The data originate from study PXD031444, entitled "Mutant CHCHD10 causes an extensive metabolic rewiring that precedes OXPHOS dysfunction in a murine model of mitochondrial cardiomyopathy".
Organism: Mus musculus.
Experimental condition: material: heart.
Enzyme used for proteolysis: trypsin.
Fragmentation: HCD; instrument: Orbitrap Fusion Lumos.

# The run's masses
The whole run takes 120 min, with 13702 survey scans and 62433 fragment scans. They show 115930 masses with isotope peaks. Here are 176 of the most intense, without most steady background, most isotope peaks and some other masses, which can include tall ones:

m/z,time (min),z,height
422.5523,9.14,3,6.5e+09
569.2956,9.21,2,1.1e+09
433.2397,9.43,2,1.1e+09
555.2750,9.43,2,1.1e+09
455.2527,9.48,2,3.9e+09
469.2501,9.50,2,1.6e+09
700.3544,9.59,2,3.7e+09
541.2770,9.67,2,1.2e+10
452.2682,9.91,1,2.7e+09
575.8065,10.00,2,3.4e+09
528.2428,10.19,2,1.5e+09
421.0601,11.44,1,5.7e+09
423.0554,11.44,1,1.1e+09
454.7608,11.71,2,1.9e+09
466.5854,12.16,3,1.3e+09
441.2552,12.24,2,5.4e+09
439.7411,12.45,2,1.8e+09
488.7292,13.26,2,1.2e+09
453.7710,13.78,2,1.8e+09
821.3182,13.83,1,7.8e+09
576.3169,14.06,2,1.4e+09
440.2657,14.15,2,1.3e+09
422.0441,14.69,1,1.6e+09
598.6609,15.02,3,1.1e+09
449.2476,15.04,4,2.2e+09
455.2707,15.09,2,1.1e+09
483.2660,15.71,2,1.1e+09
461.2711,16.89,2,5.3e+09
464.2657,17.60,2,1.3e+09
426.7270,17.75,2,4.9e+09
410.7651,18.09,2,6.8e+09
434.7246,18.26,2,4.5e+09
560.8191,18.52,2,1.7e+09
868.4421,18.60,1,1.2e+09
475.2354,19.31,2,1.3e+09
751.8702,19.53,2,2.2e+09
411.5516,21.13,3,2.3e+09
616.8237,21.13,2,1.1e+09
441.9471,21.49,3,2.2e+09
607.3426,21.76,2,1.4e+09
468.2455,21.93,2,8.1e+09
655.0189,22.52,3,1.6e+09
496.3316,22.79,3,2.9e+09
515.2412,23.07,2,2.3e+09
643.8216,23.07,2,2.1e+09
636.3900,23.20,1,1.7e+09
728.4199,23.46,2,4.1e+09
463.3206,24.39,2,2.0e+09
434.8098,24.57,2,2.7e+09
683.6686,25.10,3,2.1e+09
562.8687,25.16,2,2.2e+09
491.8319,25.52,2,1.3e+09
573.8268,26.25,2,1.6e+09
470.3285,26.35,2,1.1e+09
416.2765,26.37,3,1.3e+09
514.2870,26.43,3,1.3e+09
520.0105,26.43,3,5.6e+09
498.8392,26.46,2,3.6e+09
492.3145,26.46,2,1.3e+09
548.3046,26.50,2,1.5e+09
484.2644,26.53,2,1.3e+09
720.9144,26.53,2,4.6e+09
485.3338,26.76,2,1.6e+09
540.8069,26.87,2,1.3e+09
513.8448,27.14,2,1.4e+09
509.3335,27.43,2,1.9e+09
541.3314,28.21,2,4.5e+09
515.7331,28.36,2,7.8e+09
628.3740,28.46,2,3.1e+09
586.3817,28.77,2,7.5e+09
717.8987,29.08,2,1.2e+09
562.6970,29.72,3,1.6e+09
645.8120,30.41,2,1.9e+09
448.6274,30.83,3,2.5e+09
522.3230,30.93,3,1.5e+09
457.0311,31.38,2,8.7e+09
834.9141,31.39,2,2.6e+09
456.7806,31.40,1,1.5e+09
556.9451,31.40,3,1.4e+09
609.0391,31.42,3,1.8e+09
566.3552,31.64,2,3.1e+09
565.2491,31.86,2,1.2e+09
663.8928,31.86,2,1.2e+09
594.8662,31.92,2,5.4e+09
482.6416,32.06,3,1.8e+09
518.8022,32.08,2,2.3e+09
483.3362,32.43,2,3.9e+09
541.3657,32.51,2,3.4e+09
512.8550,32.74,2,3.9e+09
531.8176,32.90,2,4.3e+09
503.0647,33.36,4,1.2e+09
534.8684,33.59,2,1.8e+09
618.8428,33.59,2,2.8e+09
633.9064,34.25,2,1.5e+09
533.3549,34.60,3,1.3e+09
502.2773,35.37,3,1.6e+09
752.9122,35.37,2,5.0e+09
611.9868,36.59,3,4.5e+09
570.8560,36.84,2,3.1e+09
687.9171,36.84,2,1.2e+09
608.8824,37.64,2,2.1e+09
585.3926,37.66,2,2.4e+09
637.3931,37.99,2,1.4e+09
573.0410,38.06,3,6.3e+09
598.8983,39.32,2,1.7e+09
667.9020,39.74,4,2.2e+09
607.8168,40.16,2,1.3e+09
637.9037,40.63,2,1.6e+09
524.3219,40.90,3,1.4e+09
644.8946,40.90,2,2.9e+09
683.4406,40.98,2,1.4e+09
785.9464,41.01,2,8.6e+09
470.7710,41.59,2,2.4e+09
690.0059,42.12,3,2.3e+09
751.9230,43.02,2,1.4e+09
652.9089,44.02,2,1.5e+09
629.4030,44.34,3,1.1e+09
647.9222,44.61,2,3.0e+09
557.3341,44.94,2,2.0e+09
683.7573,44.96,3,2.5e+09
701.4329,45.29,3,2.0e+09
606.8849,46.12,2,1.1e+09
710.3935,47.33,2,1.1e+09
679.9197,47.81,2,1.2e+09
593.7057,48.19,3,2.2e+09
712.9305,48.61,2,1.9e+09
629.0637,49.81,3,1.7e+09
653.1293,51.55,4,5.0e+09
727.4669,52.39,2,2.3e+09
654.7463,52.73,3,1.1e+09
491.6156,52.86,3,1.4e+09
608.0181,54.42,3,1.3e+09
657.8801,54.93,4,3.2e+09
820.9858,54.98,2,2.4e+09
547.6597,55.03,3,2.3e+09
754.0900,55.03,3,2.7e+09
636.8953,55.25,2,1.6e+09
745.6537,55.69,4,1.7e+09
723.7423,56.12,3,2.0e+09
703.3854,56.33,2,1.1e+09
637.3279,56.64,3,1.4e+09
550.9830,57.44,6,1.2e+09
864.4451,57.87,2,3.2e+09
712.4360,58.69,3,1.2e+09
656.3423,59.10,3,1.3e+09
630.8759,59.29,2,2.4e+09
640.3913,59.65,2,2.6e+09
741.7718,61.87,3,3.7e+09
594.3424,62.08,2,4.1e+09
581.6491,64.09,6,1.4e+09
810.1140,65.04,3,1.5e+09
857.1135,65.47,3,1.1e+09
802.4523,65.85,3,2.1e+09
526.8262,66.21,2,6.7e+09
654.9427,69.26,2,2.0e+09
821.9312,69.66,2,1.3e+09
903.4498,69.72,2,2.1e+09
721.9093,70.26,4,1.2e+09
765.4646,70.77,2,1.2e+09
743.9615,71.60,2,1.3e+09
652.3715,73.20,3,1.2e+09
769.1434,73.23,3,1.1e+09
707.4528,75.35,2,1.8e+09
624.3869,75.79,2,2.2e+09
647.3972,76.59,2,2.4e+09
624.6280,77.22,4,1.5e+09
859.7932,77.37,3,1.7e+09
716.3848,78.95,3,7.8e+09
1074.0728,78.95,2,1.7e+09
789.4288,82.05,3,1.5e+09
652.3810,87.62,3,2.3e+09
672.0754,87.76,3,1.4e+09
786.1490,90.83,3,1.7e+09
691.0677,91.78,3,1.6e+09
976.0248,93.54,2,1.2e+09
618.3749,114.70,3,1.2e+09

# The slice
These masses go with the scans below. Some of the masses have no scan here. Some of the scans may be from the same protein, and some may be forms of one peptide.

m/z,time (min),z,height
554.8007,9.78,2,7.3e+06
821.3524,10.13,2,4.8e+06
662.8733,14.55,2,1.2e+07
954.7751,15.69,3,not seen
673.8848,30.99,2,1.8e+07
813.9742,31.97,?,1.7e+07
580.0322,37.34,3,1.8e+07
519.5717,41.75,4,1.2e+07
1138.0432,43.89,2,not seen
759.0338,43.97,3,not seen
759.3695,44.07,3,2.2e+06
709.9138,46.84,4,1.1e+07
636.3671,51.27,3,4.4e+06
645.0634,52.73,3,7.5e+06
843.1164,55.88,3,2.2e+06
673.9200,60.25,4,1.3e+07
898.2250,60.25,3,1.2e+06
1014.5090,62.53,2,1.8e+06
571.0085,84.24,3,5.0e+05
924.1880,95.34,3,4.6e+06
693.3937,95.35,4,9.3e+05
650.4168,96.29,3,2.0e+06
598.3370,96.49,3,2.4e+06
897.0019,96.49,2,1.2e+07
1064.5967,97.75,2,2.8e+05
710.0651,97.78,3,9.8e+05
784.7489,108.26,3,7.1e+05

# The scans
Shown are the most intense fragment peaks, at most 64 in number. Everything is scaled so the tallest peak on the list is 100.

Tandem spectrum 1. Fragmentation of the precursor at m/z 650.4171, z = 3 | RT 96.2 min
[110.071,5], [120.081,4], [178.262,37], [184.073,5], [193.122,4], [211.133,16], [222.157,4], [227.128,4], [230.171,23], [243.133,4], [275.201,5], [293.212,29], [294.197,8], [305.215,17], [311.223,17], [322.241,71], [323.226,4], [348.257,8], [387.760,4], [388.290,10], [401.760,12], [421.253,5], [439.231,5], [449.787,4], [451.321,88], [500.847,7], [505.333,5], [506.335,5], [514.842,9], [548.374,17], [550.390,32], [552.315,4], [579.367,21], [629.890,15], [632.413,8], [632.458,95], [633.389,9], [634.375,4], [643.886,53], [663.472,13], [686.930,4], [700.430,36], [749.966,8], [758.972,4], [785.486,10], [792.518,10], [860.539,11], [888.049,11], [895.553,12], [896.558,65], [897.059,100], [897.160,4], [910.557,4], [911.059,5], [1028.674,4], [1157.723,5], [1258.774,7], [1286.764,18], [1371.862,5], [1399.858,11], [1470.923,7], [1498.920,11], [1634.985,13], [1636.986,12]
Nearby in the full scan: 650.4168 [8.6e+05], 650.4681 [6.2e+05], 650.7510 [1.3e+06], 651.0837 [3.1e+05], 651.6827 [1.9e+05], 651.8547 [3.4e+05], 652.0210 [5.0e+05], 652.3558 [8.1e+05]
Peaks accounted for:
305.215 → whole tag
387.760 → y4-H2O++
401.760 → b4++
449.787 → b5-NH3++
451.321 → y1
506.335 → b6-NH3++
514.842 → b6++
550.390 → y2
579.367 → b7++
629.890 → y8-H2O++
643.886 → b8++
663.472 → y3
700.430 → b9++
749.966 → b10++
785.486 → b4-NH3
792.518 → y4
1028.674 → b6
1157.723 → b7
1258.774 → a8
1286.764 → b8
1371.862 → a9
1399.858 → b9
1470.923 → a10
1498.920 → b10
Assignment: [TMTpro]-VRLEILEELVK[TMTpro]
Posterior probability: 99%
Protein: Tenascin XB (Tnxb, A0A5F8MPH8)

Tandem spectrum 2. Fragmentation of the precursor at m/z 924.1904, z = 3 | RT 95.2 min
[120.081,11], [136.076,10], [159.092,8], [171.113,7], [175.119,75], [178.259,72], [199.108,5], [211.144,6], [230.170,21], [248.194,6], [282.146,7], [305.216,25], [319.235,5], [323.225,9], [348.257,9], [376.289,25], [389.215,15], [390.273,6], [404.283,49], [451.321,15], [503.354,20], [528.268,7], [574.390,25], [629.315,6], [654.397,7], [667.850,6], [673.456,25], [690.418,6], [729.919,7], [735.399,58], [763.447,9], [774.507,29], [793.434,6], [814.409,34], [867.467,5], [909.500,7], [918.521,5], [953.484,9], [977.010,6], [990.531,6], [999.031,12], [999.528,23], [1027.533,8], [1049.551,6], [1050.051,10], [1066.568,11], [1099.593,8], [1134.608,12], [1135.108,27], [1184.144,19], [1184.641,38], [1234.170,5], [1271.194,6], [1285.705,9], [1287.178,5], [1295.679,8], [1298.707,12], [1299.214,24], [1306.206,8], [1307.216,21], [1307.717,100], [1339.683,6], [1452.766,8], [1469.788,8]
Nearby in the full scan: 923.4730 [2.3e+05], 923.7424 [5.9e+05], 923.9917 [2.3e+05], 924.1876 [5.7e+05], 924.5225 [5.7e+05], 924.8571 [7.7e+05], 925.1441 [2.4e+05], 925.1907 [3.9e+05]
Peaks accounted for:
159.092 → immonium W
171.113 → internal VA
175.119 → y1
199.108 → internal TP
305.216 → whole tag
376.289 → a1
389.215 → y3
404.283 → b1
503.354 → b2
528.268 → internal PTTLD
574.390 → b3
673.456 → b4
735.399 → y12++
774.507 → b5
814.409 → y7
918.521 → parent-NH3+++
953.484 → y8-NH3
999.031 → y17++
999.528 → y17++ M+1
1049.551 → y18++
1050.051 → y18++ M+1
1066.568 → y9-NH3
1134.608 → y20++
1135.108 → y20++ M+1
1184.144 → y21++
1184.641 → y21++ M+1
1339.683 → y11-NH3
1452.766 → y12-NH3
1469.788 → y12
Assignment: [TMTpro]-VVAVTPTTLDLSWLRPQAEVDR
Posterior probability: 90%
Protein: Tenascin XB (Tnxb, A0A5F8MPH8)

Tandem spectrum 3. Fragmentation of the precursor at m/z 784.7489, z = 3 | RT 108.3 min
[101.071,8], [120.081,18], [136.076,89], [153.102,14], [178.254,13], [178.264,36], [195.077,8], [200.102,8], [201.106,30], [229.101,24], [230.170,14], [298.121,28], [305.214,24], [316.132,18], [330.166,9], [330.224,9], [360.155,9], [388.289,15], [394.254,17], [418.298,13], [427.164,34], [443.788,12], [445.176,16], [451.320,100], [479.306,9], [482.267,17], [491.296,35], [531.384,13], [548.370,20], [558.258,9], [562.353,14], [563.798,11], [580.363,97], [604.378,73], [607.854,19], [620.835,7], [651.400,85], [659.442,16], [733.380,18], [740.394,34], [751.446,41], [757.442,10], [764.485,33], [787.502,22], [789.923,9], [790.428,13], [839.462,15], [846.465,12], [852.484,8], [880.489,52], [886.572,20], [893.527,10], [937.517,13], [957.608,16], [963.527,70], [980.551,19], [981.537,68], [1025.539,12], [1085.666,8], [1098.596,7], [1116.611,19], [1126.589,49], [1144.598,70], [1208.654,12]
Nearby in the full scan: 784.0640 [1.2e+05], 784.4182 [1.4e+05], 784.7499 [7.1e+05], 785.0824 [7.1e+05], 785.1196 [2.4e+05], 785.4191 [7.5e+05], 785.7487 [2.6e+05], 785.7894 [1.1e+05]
Peaks accounted for:
120.081 → immonium F
136.076 → immonium Y
201.106 → internal PM-CO
229.101 → internal PM
298.121 → internal PMS-H2O
305.214 → whole tag
316.132 → internal PMS
330.166 → internal SEL
445.176 → internal PMSE
451.320 → y1
482.267 → y6-NH3++
491.296 → b1
558.258 → internal PMSEL
562.353 → y2-H2O
580.363 → y2
604.378 → b2
651.400 → y3
751.446 → b3
764.485 → y4
880.489 → b4
893.527 → y5
963.527 → b5-H2O
980.551 → y6
981.537 → b5
1116.611 → a6
1126.589 → b6-H2O
1144.598 → b6
1208.654 → y8
Assignment: [TMTpro]-WLFETYPMSELAEK[TMTpro]
Posterior probability: 90%
Protein: Xin actin-binding repeat-containing protein 1 (Xirp1, O70373)
Looks chimeric with: [TMTpro]-LIQQVAQEIWVC[Carbamidomethyl]EK[TMTpro]/3 at m/z 784.78, with b2 531.384, b3 659.442, y3 740.394, b4 787.502, y4 839.462, b5 886.572, b6 957.608, y5 1025.539, b7 1085.666

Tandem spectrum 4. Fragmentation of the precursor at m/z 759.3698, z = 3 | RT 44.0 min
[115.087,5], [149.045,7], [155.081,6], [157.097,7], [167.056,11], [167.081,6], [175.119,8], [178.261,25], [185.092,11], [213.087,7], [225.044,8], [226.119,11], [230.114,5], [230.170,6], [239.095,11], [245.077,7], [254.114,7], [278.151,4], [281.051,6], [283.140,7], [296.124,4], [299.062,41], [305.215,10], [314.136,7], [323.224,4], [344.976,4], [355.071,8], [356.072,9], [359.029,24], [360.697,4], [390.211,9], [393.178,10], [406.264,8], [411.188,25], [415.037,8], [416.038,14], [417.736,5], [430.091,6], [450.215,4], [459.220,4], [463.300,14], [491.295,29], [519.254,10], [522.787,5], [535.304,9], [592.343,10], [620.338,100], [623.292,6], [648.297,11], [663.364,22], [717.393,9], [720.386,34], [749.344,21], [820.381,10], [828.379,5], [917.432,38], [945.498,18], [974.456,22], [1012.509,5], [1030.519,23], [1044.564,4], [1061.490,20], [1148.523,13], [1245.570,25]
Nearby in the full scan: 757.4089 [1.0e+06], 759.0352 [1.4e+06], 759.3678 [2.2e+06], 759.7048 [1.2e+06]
Peaks accounted for:
155.081 → internal GP
157.097 → internal PS-CO
167.081 → internal PS-H2O
175.119 → y1
185.092 → internal PS
213.087 → internal DP
226.119 → internal GPA
296.124 → internal PTD-H2O
305.215 → whole tag
314.136 → internal PTD
390.211 → y3
411.188 → internal PPTD
450.215 → y8-H2O++
459.220 → y8++
463.300 → a1
491.295 → b1
519.254 → y4
592.343 → a2
620.338 → b2
623.292 → y12++
648.297 → y5
717.393 → b3
749.344 → y6
820.381 → y7
828.379 → y16++
917.432 → y8
974.456 → y9
1012.509 → b6-H2O
1030.519 → b6
1061.490 → y10
1148.523 → y11
1245.570 → y12
Assignment: [TMTpro]-WEPPTDPSSGPATEESQR selected as M+1
Posterior probability: 99%
Protein: Xin actin-binding repeat-containing protein 1 (Xirp1, O70373)

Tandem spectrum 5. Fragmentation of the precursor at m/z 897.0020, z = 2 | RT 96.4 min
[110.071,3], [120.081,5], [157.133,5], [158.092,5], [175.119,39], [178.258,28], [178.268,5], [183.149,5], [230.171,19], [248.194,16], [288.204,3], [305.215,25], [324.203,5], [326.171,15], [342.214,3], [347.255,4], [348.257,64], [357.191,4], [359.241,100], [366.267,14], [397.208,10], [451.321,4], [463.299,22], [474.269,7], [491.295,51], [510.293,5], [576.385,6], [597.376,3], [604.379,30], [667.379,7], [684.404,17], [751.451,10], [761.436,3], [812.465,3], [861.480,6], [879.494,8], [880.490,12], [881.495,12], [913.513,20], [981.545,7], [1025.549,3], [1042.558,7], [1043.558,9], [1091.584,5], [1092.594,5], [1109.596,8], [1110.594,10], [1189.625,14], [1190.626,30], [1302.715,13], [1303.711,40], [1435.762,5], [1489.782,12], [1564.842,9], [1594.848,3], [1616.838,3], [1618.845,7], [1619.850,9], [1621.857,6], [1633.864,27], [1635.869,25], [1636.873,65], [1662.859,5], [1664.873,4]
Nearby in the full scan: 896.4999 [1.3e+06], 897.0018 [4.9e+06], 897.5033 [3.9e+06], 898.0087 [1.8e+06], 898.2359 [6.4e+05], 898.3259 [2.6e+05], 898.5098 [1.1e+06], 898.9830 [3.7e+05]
Peaks accounted for:
120.081 → immonium F
158.092 → y1-NH3
175.119 → y1
288.204 → y2
305.215 → whole tag
326.171 → internal PLD
342.214 → y3-NH3
359.241 → y3
397.208 → internal PLDA
463.299 → a1
474.269 → y4
491.295 → b1
510.293 → internal PLDAI
576.385 → a2
604.379 → b2
667.379 → y6-NH3
684.404 → y6
751.451 → b3
812.465 → y7
880.490 → b4
881.495 → b4 M+1
913.513 → y8
981.545 → b5
1042.558 → y9
1043.558 → y9 M+1
1091.584 → b6-H2O
1092.594 → b6-H2O M+1
1109.596 → b6
1110.594 → b6 M+1
1189.625 → y10
1302.715 → y11
Assignment: [TMTpro]-WIFETQPLDAIR
Posterior probability: 99%
Protein: Xin actin-binding repeat-containing protein 1 (Xirp1, O70373)

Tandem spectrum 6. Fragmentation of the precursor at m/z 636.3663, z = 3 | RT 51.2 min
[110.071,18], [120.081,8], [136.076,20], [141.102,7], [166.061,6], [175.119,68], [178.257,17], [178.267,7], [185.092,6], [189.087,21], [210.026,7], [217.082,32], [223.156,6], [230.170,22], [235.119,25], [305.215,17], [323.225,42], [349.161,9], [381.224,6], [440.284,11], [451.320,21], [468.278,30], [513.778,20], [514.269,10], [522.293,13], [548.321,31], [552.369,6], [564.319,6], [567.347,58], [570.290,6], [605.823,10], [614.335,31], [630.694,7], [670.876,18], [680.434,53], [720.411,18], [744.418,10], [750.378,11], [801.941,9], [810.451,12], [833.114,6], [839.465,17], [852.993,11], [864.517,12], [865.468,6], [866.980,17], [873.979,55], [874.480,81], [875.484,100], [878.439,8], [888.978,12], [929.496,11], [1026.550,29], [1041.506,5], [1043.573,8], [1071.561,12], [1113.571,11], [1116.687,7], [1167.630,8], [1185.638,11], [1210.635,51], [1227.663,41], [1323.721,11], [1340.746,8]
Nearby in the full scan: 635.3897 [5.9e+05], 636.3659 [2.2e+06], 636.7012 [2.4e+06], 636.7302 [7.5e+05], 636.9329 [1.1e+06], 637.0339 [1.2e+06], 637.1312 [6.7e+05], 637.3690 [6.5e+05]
Peaks accounted for:
136.076 → immonium Y
175.119 → y1
185.092 → internal PS
305.215 → whole tag
381.224 → y6++
440.284 → a1
468.278 → b1
513.778 → y9-NH3++
522.293 → y9++
548.321 → y4
567.347 → b2
605.823 → y11-NH3++
614.335 → y11++
630.694 → parent-NH3+++
670.876 → y12++
680.434 → b3
720.411 → y13++
744.418 → y6-NH3
801.941 → b12-NH3++
810.451 → b12++
864.517 → b5
929.496 → y8-NH3
1026.550 → y9-NH3
1043.573 → y9
1210.635 → y11-NH3
1227.663 → y11
1323.721 → y12-NH3
1340.746 → y12
Assignment: [TMTpro]-YVLPSPGQGRPYIR
Posterior probability: 99%
Protein: Xin actin-binding repeat-containing protein 1 (Xirp1, O70373)

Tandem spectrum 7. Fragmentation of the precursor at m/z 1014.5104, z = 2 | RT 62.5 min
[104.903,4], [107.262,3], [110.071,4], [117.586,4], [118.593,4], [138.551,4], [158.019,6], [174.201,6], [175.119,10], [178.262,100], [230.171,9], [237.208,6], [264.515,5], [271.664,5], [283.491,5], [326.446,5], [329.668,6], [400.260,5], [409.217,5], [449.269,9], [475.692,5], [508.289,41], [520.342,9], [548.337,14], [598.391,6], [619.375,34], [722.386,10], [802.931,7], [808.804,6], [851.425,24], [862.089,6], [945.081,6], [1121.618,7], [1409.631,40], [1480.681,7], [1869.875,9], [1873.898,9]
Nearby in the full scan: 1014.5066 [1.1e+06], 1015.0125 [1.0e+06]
Peaks accounted for:
175.119 → y1
409.217 → y3
449.269 → b2
508.289 → y4
520.342 → a3
548.337 → b3
619.375 → b4
722.386 → y6
851.425 → y7
1409.631 → y12
1480.681 → y13
Assignment: [TMTpro]-GSVAPSQMDEVDVFSR
Posterior probability: 99%
Protein: Uncharacterized protein FLJ45252 homolog (Q6PIU9)

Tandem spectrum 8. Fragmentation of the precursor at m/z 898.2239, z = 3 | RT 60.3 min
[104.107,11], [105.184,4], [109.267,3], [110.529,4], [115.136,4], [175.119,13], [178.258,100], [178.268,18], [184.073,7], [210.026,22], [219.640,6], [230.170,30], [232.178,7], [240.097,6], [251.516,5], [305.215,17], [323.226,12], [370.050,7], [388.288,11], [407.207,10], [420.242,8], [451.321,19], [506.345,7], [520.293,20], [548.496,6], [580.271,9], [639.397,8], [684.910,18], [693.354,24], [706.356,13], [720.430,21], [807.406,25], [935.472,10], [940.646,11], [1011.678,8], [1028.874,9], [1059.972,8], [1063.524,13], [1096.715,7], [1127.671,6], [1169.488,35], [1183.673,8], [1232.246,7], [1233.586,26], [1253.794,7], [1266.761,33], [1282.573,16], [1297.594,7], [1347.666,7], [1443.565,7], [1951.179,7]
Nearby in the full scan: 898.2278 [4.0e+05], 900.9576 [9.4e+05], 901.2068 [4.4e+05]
Peaks accounted for:
305.215 → whole tag
451.321 → y1
506.345 → y4++
684.910 → b6++
720.430 → b7++
940.646 → y3
1011.678 → y4
1253.794 → y6
Assignment: [TMTpro]-QK[TMTpro]EVFQALEAGK[TMTpro]K[TMTpro]
Posterior probability: 90%
Protein: Xin actin-binding repeat-containing protein 1 (Xirp1, O70373)

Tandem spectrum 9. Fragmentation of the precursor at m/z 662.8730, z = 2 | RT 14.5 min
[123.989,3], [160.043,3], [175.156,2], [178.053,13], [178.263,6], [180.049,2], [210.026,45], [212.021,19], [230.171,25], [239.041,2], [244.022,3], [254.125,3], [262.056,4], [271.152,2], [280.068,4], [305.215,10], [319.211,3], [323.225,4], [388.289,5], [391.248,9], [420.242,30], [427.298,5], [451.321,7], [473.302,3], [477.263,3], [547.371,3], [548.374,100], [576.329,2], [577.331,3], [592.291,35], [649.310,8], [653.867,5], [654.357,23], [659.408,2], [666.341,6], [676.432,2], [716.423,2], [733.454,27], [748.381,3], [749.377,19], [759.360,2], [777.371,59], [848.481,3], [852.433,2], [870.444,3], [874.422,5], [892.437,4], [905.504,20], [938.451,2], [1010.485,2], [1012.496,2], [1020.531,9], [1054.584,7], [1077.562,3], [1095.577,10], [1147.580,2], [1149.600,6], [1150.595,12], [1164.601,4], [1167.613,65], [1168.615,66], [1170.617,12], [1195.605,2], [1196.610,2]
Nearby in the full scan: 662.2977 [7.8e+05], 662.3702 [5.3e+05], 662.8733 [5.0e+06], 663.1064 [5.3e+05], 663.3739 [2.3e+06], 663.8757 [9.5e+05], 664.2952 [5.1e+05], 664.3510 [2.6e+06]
Peaks accounted for:
305.215 → whole tag
420.242 → b1
451.321 → y1
477.263 → b2
548.374 → y2
592.291 → b3
649.310 → b4
653.867 → parent-H2O++
654.357 → parent-NH3++
659.408 → y3-NH3
676.432 → y3
716.423 → y4-NH3
733.454 → y4
749.377 → a5
759.360 → b5-H2O
777.371 → b5
848.481 → y5
874.422 → b6
905.504 → y6
Assignment: [TMTpro]-N[Deamidated]GDGQPK[TMTpro]
Posterior probability: 99%
Protein: Tenascin XB (Tnxb, A0A5F8MPH8)

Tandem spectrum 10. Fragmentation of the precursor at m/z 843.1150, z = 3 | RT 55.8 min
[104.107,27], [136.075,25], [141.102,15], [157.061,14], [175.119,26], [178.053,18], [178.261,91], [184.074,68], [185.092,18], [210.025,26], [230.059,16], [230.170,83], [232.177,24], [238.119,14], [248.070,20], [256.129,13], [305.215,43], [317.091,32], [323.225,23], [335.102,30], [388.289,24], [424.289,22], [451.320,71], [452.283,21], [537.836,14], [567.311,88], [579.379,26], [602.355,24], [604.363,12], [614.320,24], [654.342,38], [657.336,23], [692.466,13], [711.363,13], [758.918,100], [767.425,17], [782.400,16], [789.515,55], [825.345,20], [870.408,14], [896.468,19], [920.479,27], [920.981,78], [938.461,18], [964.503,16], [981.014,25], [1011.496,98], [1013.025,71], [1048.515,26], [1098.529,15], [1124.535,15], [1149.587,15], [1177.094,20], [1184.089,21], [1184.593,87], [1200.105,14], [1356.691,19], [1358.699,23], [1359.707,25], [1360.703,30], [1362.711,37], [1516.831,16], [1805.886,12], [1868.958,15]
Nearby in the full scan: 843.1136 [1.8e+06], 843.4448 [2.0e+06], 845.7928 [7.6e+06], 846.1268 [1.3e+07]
Peaks accounted for:
305.215 → whole tag
424.289 → a1
451.320 → y1
452.283 → b1
537.836 → y6++
567.311 → b2
579.379 → y2
602.355 → y7++
654.342 → b3
692.466 → y3
758.918 → y10++
767.425 → b4
789.515 → y4
896.468 → b5
981.014 → y14++
1011.496 → b6
1098.529 → b7
1516.831 → y10
Assignment: [TMTpro]-FDSLEDSPEEREPLQK[TMTpro]
Posterior probability: 99%
Protein: Succinate dehydrogenase assembly factor 4, mitochondrial (Sdhaf4, Q8BTE0)

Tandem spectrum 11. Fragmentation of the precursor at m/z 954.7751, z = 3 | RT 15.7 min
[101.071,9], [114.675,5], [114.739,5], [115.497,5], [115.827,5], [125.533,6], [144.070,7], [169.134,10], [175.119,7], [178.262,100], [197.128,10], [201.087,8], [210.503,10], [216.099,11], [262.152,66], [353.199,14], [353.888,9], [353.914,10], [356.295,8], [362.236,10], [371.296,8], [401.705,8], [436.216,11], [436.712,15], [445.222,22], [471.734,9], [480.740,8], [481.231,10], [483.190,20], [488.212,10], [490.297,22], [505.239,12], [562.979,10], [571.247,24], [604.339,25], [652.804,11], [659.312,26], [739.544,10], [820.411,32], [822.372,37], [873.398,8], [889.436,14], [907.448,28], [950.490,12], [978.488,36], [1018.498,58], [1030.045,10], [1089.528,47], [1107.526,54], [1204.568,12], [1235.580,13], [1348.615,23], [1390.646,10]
Peaks accounted for:
101.071 → immonium Q
175.119 → y1
262.152 → y2
362.236 → b1
488.212 → y4-NH3
490.297 → b2
505.239 → y4
604.339 → b3
659.312 → y6-CH4SO
820.411 → b5
822.372 → y7-CH4SO
889.436 → b6-H2O
907.448 → b6
950.490 → a7
978.488 → b7
1018.498 → y9-CH4SO
1089.528 → b8-H2O
1107.526 → b8
1204.568 → y11-CH4SO
1235.580 → b9
1348.615 → y13-CH4SO
Assignment: [TMTpro]-GQNTDSAEQSQGSDAPVYAM[Oxidation]QDSR
Posterior probability: 90%
Protein: Xin actin-binding repeat-containing protein 1 (Xirp1, O70373)

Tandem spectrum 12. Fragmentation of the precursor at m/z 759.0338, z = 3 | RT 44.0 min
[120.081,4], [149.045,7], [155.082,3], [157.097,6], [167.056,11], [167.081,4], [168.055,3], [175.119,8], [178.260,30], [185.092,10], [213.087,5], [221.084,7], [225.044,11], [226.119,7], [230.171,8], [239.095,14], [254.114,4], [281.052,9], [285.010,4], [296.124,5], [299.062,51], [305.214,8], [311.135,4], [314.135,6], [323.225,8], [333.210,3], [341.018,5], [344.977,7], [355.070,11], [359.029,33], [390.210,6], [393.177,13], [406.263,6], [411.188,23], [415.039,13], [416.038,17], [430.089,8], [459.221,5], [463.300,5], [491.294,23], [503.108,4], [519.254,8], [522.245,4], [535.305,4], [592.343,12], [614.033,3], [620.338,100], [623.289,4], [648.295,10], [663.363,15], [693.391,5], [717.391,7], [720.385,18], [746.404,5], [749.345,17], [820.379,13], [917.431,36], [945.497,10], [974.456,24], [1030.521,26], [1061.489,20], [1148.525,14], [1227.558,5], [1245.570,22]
Peaks accounted for:
155.082 → internal GP
157.097 → internal PS-CO
167.081 → internal PS-H2O
175.119 → y1
185.092 → internal PS
213.087 → internal DP
226.119 → internal GPA
296.124 → internal PTD-H2O
305.214 → whole tag
314.135 → internal PTD
390.210 → y3
411.188 → internal PPTD
459.221 → y8++
463.300 → a1
491.294 → b1
519.254 → y4
522.245 → y10-H2O++
592.343 → a2
620.338 → b2
623.289 → y12++
648.295 → y5
717.391 → b3
749.345 → y6
820.379 → y7
917.431 → y8
974.456 → y9
1030.521 → b6
1061.489 → y10
1148.525 → y11
1227.558 → y12-H2O
1245.570 → y12
Assignment: [TMTpro]-WEPPTDPSSGPATEESQR
Posterior probability: 99%
Protein: Xin actin-binding repeat-containing protein 1 (Xirp1, O70373)

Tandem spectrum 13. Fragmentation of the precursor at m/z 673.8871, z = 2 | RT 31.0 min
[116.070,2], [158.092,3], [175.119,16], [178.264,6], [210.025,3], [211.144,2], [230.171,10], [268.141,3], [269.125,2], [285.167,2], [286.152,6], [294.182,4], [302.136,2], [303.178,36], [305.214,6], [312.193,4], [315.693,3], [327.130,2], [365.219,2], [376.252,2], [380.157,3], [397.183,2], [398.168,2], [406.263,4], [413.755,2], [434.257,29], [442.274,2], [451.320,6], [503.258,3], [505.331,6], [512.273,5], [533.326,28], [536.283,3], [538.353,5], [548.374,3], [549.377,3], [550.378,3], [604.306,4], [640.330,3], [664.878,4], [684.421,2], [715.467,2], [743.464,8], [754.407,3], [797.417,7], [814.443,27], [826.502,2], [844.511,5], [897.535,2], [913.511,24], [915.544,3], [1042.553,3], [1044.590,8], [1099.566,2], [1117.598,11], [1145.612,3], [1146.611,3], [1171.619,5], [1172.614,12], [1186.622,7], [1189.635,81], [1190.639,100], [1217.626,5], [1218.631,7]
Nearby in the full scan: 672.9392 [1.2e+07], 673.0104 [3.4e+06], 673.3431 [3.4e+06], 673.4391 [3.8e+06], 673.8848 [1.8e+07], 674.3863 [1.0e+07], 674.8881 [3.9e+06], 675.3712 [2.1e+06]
Peaks accounted for:
158.092 → y1-NH3
175.119 → y1
285.167 → y2-H2O
286.152 → y2-NH3
294.182 → internal PLT-H2O
302.136 → internal TAE
303.178 → y2
305.214 → whole tag
312.193 → internal PLT
406.263 → a1
434.257 → b1
503.258 → y4
505.331 → a2
512.273 → internal PLTAE
533.326 → b2
604.306 → y5
640.330 → internal PLTAEQ
664.878 → parent-H2O++
715.467 → a4
743.464 → b4
797.417 → y7-NH3
814.443 → y7
826.502 → b5-H2O
844.511 → b5
897.535 → b6-H2O
913.511 → y8
915.544 → b6
1044.590 → b7
Assignment: [TMTpro]-EVPLTAEQR
Posterior probability: 99%
Protein: Tenascin XB (Tnxb, A0A5F8MPH8)

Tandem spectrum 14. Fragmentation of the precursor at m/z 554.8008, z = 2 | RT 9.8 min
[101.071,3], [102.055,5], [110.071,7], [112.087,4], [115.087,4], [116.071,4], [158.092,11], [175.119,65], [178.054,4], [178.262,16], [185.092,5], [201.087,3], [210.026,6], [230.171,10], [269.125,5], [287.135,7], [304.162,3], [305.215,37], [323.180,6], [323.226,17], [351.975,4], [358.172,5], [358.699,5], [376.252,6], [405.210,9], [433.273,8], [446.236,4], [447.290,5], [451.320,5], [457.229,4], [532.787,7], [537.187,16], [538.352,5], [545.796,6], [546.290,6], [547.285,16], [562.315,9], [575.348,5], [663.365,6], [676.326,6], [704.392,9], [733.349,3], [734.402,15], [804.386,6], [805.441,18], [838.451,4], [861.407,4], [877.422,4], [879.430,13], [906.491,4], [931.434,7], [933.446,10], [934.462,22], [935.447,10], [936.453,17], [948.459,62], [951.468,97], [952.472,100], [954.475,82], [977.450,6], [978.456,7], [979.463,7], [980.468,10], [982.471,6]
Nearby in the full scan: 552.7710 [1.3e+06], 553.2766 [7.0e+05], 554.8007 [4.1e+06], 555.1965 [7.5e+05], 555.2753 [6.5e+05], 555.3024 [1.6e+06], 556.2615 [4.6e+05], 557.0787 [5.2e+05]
Peaks accounted for:
101.071 → immonium Q
102.055 → immonium E
112.087 → immonium R-NH3
158.092 → y1-NH3
175.119 → y1
287.135 → y2-NH3
304.162 → y2
305.215 → whole tag
358.172 → y3-NH3
433.273 → b1
446.236 → y4
545.796 → parent-H2O++
546.290 → parent-NH3++
547.285 → y5
562.315 → b2
663.365 → b3
676.326 → y6
734.402 → b4
805.441 → b5
Assignment: [TMTpro]-QETAAER
Posterior probability: 98%
Protein: Xin actin-binding repeat-containing protein 1 (Xirp1, O70373)

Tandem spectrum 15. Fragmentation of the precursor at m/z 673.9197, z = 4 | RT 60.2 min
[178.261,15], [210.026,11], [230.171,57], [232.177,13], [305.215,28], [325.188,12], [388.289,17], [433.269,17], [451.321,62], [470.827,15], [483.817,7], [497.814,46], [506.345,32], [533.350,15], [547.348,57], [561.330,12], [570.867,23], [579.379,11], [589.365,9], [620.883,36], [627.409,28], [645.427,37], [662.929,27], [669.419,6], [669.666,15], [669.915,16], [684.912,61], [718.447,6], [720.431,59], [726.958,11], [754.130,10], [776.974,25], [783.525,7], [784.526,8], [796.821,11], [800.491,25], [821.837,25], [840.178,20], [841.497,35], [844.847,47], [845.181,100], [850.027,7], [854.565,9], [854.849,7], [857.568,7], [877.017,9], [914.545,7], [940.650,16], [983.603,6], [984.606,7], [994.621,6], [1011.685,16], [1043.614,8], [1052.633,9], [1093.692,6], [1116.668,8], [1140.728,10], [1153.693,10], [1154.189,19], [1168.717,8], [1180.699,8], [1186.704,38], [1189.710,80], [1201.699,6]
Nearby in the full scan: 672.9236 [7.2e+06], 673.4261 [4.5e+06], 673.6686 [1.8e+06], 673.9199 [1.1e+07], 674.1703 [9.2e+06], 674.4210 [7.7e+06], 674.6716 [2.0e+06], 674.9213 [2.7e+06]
Same neutral mass as scan 8, in a different charge state and at about the same time. The peaks in common include scan 8's b6++, b7++, y1, y3, y4 and y4++.
Peaks accounted for:
305.215 → whole tag
451.321 → y1
470.827 → y3++
497.814 → b3++
506.345 → y4++
547.348 → b4++
570.867 → y5++
620.883 → b5++
627.409 → y6++
662.929 → y7++
669.419 → parent-H2O++++
669.666 → parent-NH3++++
669.915 → parent-NH3++++ M+1
684.912 → b6++
718.447 → y8-NH3++
720.431 → b7++
726.958 → y8++
754.130 → y12+++
776.974 → b8++
800.491 → y9++
841.497 → b9++
850.027 → y10++
877.017 → b10++
914.545 → y11++
940.650 → y3
994.621 → b3
1011.685 → y4
1093.692 → b4
1140.728 → y5
Assignment: [TMTpro]-QK[TMTpro]EVFQALEAGK[TMTpro]K[TMTpro]
Posterior probability: 99%
Protein: Xin actin-binding repeat-containing protein 1 (Xirp1, O70373)

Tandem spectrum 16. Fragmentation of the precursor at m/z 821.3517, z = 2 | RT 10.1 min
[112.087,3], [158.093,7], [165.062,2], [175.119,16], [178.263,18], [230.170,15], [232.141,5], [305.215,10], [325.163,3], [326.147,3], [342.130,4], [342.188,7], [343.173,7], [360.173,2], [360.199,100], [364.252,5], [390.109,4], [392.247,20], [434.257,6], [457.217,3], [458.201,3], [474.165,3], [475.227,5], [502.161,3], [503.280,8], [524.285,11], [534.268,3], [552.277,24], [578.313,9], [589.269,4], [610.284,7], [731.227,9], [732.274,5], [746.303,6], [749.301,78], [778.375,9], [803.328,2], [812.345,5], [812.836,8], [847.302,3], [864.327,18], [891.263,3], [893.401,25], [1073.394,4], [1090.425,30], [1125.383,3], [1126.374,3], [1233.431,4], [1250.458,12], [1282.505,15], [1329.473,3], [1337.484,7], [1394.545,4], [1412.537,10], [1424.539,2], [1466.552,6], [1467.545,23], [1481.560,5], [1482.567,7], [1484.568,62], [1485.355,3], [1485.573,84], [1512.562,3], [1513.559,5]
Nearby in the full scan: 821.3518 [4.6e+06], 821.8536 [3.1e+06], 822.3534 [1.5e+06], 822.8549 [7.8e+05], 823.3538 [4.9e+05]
Peaks accounted for:
112.087 → immonium R-NH3
158.093 → y1-NH3
175.119 → y1
232.141 → y2
305.215 → whole tag
342.130 → internal PED
342.188 → y3-H2O
343.173 → y3-NH3
360.199 → y3
364.252 → a1
390.109 → internal DC[Carbamidomethyl]N
392.247 → b1
457.217 → y4-H2O
458.201 → y4-NH3
475.227 → y4
502.161 → internal C[Carbamidomethyl]PED
524.285 → a2
534.268 → b2-H2O
552.277 → b2
589.269 → y5
731.227 → internal PEDC[Carbamidomethyl]ND
732.274 → y6-NH3
749.301 → y6
778.375 → b4
812.345 → parent-H2O++
812.836 → parent-NH3++
847.302 → y7-NH3
864.327 → y7
893.401 → b5
1073.394 → y9-NH3
1090.425 → y9
1233.431 → y10-NH3
1250.458 → y10
1282.505 → b8
Assignment: [TMTpro]-SC[Carbamidomethyl]PEDC[Carbamidomethyl]NDQGR
Posterior probability: 99%
Protein: Tenascin XB (Tnxb, A0A5F8MPH8)

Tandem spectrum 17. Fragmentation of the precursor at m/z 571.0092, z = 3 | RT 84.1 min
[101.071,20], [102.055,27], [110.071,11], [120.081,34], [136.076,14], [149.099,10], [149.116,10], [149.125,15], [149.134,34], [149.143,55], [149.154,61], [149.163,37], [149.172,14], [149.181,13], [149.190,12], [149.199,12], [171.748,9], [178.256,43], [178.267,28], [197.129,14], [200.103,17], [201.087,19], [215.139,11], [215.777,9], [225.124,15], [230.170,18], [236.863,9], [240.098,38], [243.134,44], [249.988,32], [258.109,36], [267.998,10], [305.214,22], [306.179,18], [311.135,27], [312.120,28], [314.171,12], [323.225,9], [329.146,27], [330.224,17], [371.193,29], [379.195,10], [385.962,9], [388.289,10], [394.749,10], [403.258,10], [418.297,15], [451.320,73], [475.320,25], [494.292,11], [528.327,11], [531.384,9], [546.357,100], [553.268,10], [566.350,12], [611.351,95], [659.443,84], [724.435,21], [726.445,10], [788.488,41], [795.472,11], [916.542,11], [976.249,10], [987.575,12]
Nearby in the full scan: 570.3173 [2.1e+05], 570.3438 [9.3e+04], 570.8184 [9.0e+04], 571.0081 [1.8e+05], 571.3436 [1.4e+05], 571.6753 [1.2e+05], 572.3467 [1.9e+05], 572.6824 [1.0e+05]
Peaks accounted for:
101.071 → immonium Q
102.055 → immonium E
305.214 → whole tag
306.179 → y2++
311.135 → internal EQA-H2O
314.171 → internal ALE
329.146 → internal EQA
371.193 → internal LEQ
418.297 → b1
451.320 → y1
475.320 → b2
546.357 → b3
611.351 → y2
659.443 → b4
724.435 → y3
788.488 → b5
795.472 → y4
916.542 → b6
987.575 → b7
Assignment: [TMTpro]-LGALEQALC[Carbamidomethyl]K[TMTpro]
Posterior probability: 99%
Protein: Nesprin-1 (Syne1, Q6ZWR6)

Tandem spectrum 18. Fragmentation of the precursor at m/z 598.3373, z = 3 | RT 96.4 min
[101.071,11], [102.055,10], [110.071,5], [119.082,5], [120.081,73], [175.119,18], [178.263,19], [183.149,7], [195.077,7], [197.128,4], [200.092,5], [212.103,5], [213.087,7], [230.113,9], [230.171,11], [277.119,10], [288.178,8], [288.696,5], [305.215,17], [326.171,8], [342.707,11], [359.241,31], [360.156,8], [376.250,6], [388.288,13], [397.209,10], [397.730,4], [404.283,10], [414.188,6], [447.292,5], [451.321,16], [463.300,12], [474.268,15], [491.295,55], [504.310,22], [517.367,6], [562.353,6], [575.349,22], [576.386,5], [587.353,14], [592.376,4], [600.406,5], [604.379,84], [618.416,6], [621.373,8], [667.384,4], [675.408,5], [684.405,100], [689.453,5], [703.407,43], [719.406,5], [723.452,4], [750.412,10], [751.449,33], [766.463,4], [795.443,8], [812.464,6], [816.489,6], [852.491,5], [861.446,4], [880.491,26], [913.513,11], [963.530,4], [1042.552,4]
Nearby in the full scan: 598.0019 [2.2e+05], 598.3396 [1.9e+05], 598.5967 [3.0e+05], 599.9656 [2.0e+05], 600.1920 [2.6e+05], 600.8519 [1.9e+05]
The same neutral mass as scan 5, in a different charge state and at about the same time. Shared peaks include scan 5's b4, y1, y3, y4, y6, y7, y8 and y9.
Peaks accounted for:
101.071 → immonium Q
102.055 → immonium E
120.081 → immonium F
175.119 → y1
212.103 → internal TQ-H2O
230.113 → internal TQ
277.119 → internal FE
305.215 → whole tag
326.171 → internal PLD
342.707 → y6++
359.241 → y3
397.209 → internal PLDA
397.730 → y7-H2O++
463.300 → a1
474.268 → y4
491.295 → b1
576.386 → a2
587.353 → y5
604.379 → b2
667.384 → y6-NH3
684.405 → y6
723.452 → a3
751.449 → b3
795.443 → y7-NH3
812.464 → y7
852.491 → a4
880.491 → b4
913.513 → y8
963.530 → b5-H2O
1042.552 → y9
Assignment: [TMTpro]-WIFETQPLDAIR
Posterior probability: 99%
Protein: Xin actin-binding repeat-containing protein 1 (Xirp1, O70373)

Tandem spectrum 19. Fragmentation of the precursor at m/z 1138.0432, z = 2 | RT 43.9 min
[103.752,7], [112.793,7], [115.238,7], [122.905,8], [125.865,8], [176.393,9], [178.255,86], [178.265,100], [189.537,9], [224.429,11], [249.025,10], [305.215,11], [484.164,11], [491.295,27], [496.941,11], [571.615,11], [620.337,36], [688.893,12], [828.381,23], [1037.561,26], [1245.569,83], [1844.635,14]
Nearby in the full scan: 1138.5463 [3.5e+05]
Same neutral mass as scan 12, at another charge and at about the same time. Recurring here: scan 12's b1, b2 and y12.
Peaks accounted for:
305.215 → whole tag
491.295 → b1
620.337 → b2
828.381 → y16++
1245.569 → y12
Assignment: [TMTpro]-WEPPTDPSSGPATEESQR
Posterior probability: 60%
Next best: other (40%)
Protein: Xin actin-binding repeat-containing protein 1 (Xirp1, O70373), if the peptide is right

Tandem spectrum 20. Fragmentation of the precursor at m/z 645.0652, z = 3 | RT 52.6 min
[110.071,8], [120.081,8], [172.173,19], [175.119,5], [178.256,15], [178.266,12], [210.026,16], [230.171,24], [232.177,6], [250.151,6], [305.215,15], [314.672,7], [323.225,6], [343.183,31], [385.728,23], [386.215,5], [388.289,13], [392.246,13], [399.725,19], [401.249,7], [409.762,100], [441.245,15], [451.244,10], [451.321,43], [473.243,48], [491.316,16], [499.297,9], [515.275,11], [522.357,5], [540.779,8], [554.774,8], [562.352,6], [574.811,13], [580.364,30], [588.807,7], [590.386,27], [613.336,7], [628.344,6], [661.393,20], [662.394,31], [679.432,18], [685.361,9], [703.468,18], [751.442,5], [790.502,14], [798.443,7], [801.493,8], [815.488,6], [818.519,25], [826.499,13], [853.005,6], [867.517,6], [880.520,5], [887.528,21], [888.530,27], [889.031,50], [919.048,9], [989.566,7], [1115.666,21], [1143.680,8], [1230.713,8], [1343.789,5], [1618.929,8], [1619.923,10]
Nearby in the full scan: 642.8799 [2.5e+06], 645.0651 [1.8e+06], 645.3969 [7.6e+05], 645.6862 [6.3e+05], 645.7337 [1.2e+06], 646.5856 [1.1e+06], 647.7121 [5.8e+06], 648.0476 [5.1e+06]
Peaks accounted for:
305.215 → whole tag
392.246 → b1
401.249 → y4-NH3++
409.762 → y4++
451.321 → y1
491.316 → b2
590.386 → b3
703.468 → b4
790.502 → b5
801.493 → y4-NH3
818.519 → y4
1115.666 → b8
1143.680 → y7
1230.713 → y8
1343.789 → y9
Assignment: [TMTpro]-SVVISPLDPNRK[TMTpro]
Posterior probability: 99%
Protein: Tenascin XB (Tnxb, A0A5F8MPH8)

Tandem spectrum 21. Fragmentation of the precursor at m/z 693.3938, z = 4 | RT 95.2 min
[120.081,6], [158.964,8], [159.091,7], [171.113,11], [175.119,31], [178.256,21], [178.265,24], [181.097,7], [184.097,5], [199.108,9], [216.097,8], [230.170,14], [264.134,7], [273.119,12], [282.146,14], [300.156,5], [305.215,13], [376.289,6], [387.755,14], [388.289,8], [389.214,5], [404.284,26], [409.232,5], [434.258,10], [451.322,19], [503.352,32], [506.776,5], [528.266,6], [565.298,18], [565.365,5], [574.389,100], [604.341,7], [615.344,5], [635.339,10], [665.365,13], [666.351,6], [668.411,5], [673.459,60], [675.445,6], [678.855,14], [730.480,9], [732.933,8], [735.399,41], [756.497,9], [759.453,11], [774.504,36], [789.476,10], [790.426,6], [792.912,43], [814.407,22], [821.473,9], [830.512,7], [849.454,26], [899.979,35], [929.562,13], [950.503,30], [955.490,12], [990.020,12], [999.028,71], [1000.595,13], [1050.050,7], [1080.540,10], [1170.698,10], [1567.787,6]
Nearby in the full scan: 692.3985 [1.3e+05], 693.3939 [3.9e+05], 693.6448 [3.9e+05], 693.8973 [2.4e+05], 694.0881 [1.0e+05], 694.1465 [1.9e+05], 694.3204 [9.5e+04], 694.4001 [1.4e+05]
Same neutral mass as scan 2, in a different charge state and at about the same time. Shared peaks include scan 2's b3, b4, b5, y1, y3, y7, y12++ and y17++.
Peaks accounted for:
159.091 → immonium W
171.113 → internal VA
175.119 → y1
181.097 → internal TP-H2O
199.108 → internal TP
273.119 → y2-NH3
282.146 → internal TPT-H2O
300.156 → internal TPT
305.215 → whole tag
376.289 → a1
389.214 → y3
404.284 → b1
503.352 → b2
528.266 → internal PTTLD
574.389 → b3
635.339 → y10++
666.351 → y17+++
673.459 → b4
678.855 → y11++
735.399 → y12++
756.497 → b5-H2O
774.504 → b5
792.912 → y13++
814.407 → y7
849.454 → y14++
899.979 → y15++
950.503 → y16++
990.020 → y17-H2O++
999.028 → y17++
1567.787 → y13-NH3
Assignment: [TMTpro]-VVAVTPTTLDLSWLRPQAEVDR
Posterior probability: 99%
Protein: Tenascin XB (Tnxb, A0A5F8MPH8)

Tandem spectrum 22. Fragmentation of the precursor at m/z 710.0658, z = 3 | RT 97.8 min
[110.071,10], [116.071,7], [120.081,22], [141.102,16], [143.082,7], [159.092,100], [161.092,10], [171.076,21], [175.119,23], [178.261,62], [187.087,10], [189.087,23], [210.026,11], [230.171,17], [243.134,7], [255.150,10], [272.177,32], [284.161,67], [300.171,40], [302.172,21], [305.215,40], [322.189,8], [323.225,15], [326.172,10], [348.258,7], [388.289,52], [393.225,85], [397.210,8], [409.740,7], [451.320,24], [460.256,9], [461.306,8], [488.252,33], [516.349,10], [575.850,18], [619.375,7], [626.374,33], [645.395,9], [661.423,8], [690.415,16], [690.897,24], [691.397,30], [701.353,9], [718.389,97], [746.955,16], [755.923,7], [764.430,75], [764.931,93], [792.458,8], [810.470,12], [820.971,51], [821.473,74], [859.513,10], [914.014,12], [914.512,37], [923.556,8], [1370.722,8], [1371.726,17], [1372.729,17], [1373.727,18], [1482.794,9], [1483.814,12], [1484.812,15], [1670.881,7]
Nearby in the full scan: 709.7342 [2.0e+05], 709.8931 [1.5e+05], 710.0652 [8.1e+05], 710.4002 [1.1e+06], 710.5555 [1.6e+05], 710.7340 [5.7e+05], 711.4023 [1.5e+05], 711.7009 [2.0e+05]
Peaks accounted for:
120.081 → immonium F
159.092 → immonium W
161.092 → a2
171.076 → b2-H2O
175.119 → y1
189.087 → b2
272.177 → internal LW-CO
284.161 → b3-H2O
300.171 → internal LW
302.172 → b3
305.215 → whole tag
322.189 → y2
326.172 → internal PLD
393.225 → y3
397.210 → internal PLDA
460.256 → a4
488.252 → b4
575.850 → y7++
626.374 → y8++
690.897 → y9++
691.397 → y9++ M+1
718.389 → y6
755.923 → y10-NH3++
764.430 → y10++
764.931 → y10++ M+1
810.470 → internal FETK[TMTpro]
820.971 → y11++
821.473 → y11++ M+1
914.014 → y12++
Assignment: STLWLFETK[TMTpro]PLDAFR
Posterior probability: 99%
Protein: Xin actin-binding repeat-containing protein 1 (Xirp1, O70373)

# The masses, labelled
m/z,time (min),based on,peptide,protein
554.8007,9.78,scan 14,[TMTpro]-QETAAER,Xirp1
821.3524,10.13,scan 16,[TMTpro]-SC[Carbamidomethyl]PEDC[Carbamidomethyl]NDQGR,Tnxb
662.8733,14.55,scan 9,[TMTpro]-N[Deamidated]GDGQPK[TMTpro],Tnxb
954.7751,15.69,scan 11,[TMTpro]-GQNTDSAEQSQGSDAPVYAM[Oxidation]QDSR,Xirp1
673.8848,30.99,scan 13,[TMTpro]-EVPLTAEQR,Tnxb
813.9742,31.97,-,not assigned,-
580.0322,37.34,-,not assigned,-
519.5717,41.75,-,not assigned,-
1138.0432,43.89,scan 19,[TMTpro]-WEPPTDPSSGPATEESQR (uncertain),"Xirp1, if the peptide is right"
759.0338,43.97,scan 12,[TMTpro]-WEPPTDPSSGPATEESQR,Xirp1
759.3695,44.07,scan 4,[TMTpro]-WEPPTDPSSGPATEESQR selected as M+1,Xirp1
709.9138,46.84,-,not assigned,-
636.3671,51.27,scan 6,[TMTpro]-YVLPSPGQGRPYIR,Xirp1
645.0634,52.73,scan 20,[TMTpro]-SVVISPLDPNRK[TMTpro],Tnxb
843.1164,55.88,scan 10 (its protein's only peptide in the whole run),[TMTpro]-FDSLEDSPEEREPLQK[TMTpro],Sdhaf4 (rests on one peptide)
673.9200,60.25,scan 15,[TMTpro]-QK[TMTpro]EVFQALEAGK[TMTpro]K[TMTpro],Xirp1
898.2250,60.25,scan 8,[TMTpro]-QK[TMTpro]EVFQALEAGK[TMTpro]K[TMTpro],Xirp1
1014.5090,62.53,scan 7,[TMTpro]-GSVAPSQMDEVDVFSR,Uncharacterized protein FLJ45252 homolog (Q6PIU9)
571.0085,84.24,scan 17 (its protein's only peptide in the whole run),[TMTpro]-LGALEQALC[Carbamidomethyl]K[TMTpro],Syne1 (rests on one peptide)
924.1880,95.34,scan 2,[TMTpro]-VVAVTPTTLDLSWLRPQAEVDR,Tnxb
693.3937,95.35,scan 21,[TMTpro]-VVAVTPTTLDLSWLRPQAEVDR,Tnxb
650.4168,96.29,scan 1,[TMTpro]-VRLEILEELVK[TMTpro],Tnxb
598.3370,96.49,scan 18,[TMTpro]-WIFETQPLDAIR,Xirp1
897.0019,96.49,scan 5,[TMTpro]-WIFETQPLDAIR,Xirp1
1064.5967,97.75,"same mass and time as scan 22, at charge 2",STLWLFETK[TMTpro]PLDAFR,Xirp1
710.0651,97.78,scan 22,STLWLFETK[TMTpro]PLDAFR,Xirp1
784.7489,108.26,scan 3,[TMTpro]-WLFETYPMSELAEK[TMTpro],Xirp1

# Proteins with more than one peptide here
- Scans 1, 2, 9, 13, 16, 20 and 21: 6 peptides of Tenascin XB (Tnxb, A0A5F8MPH8). These scans cover residues 94-104, 173-183, 835-856, 1439-1450, 1631-1637 and 1843-1851 of its 4356 residues.
- Scans 3, 4, 5, 6, 8, 11, 12, 14, 15, 18 and 22: 8 peptides of Xin actin-binding repeat-containing protein 1 (Xirp1, O70373). These scans cover residues 309-320, 380-394, 471-494, 600-613, 700-712, 771-777, 809-822 and 950-967 of its 1129 residues. Scan 19 may belong here too.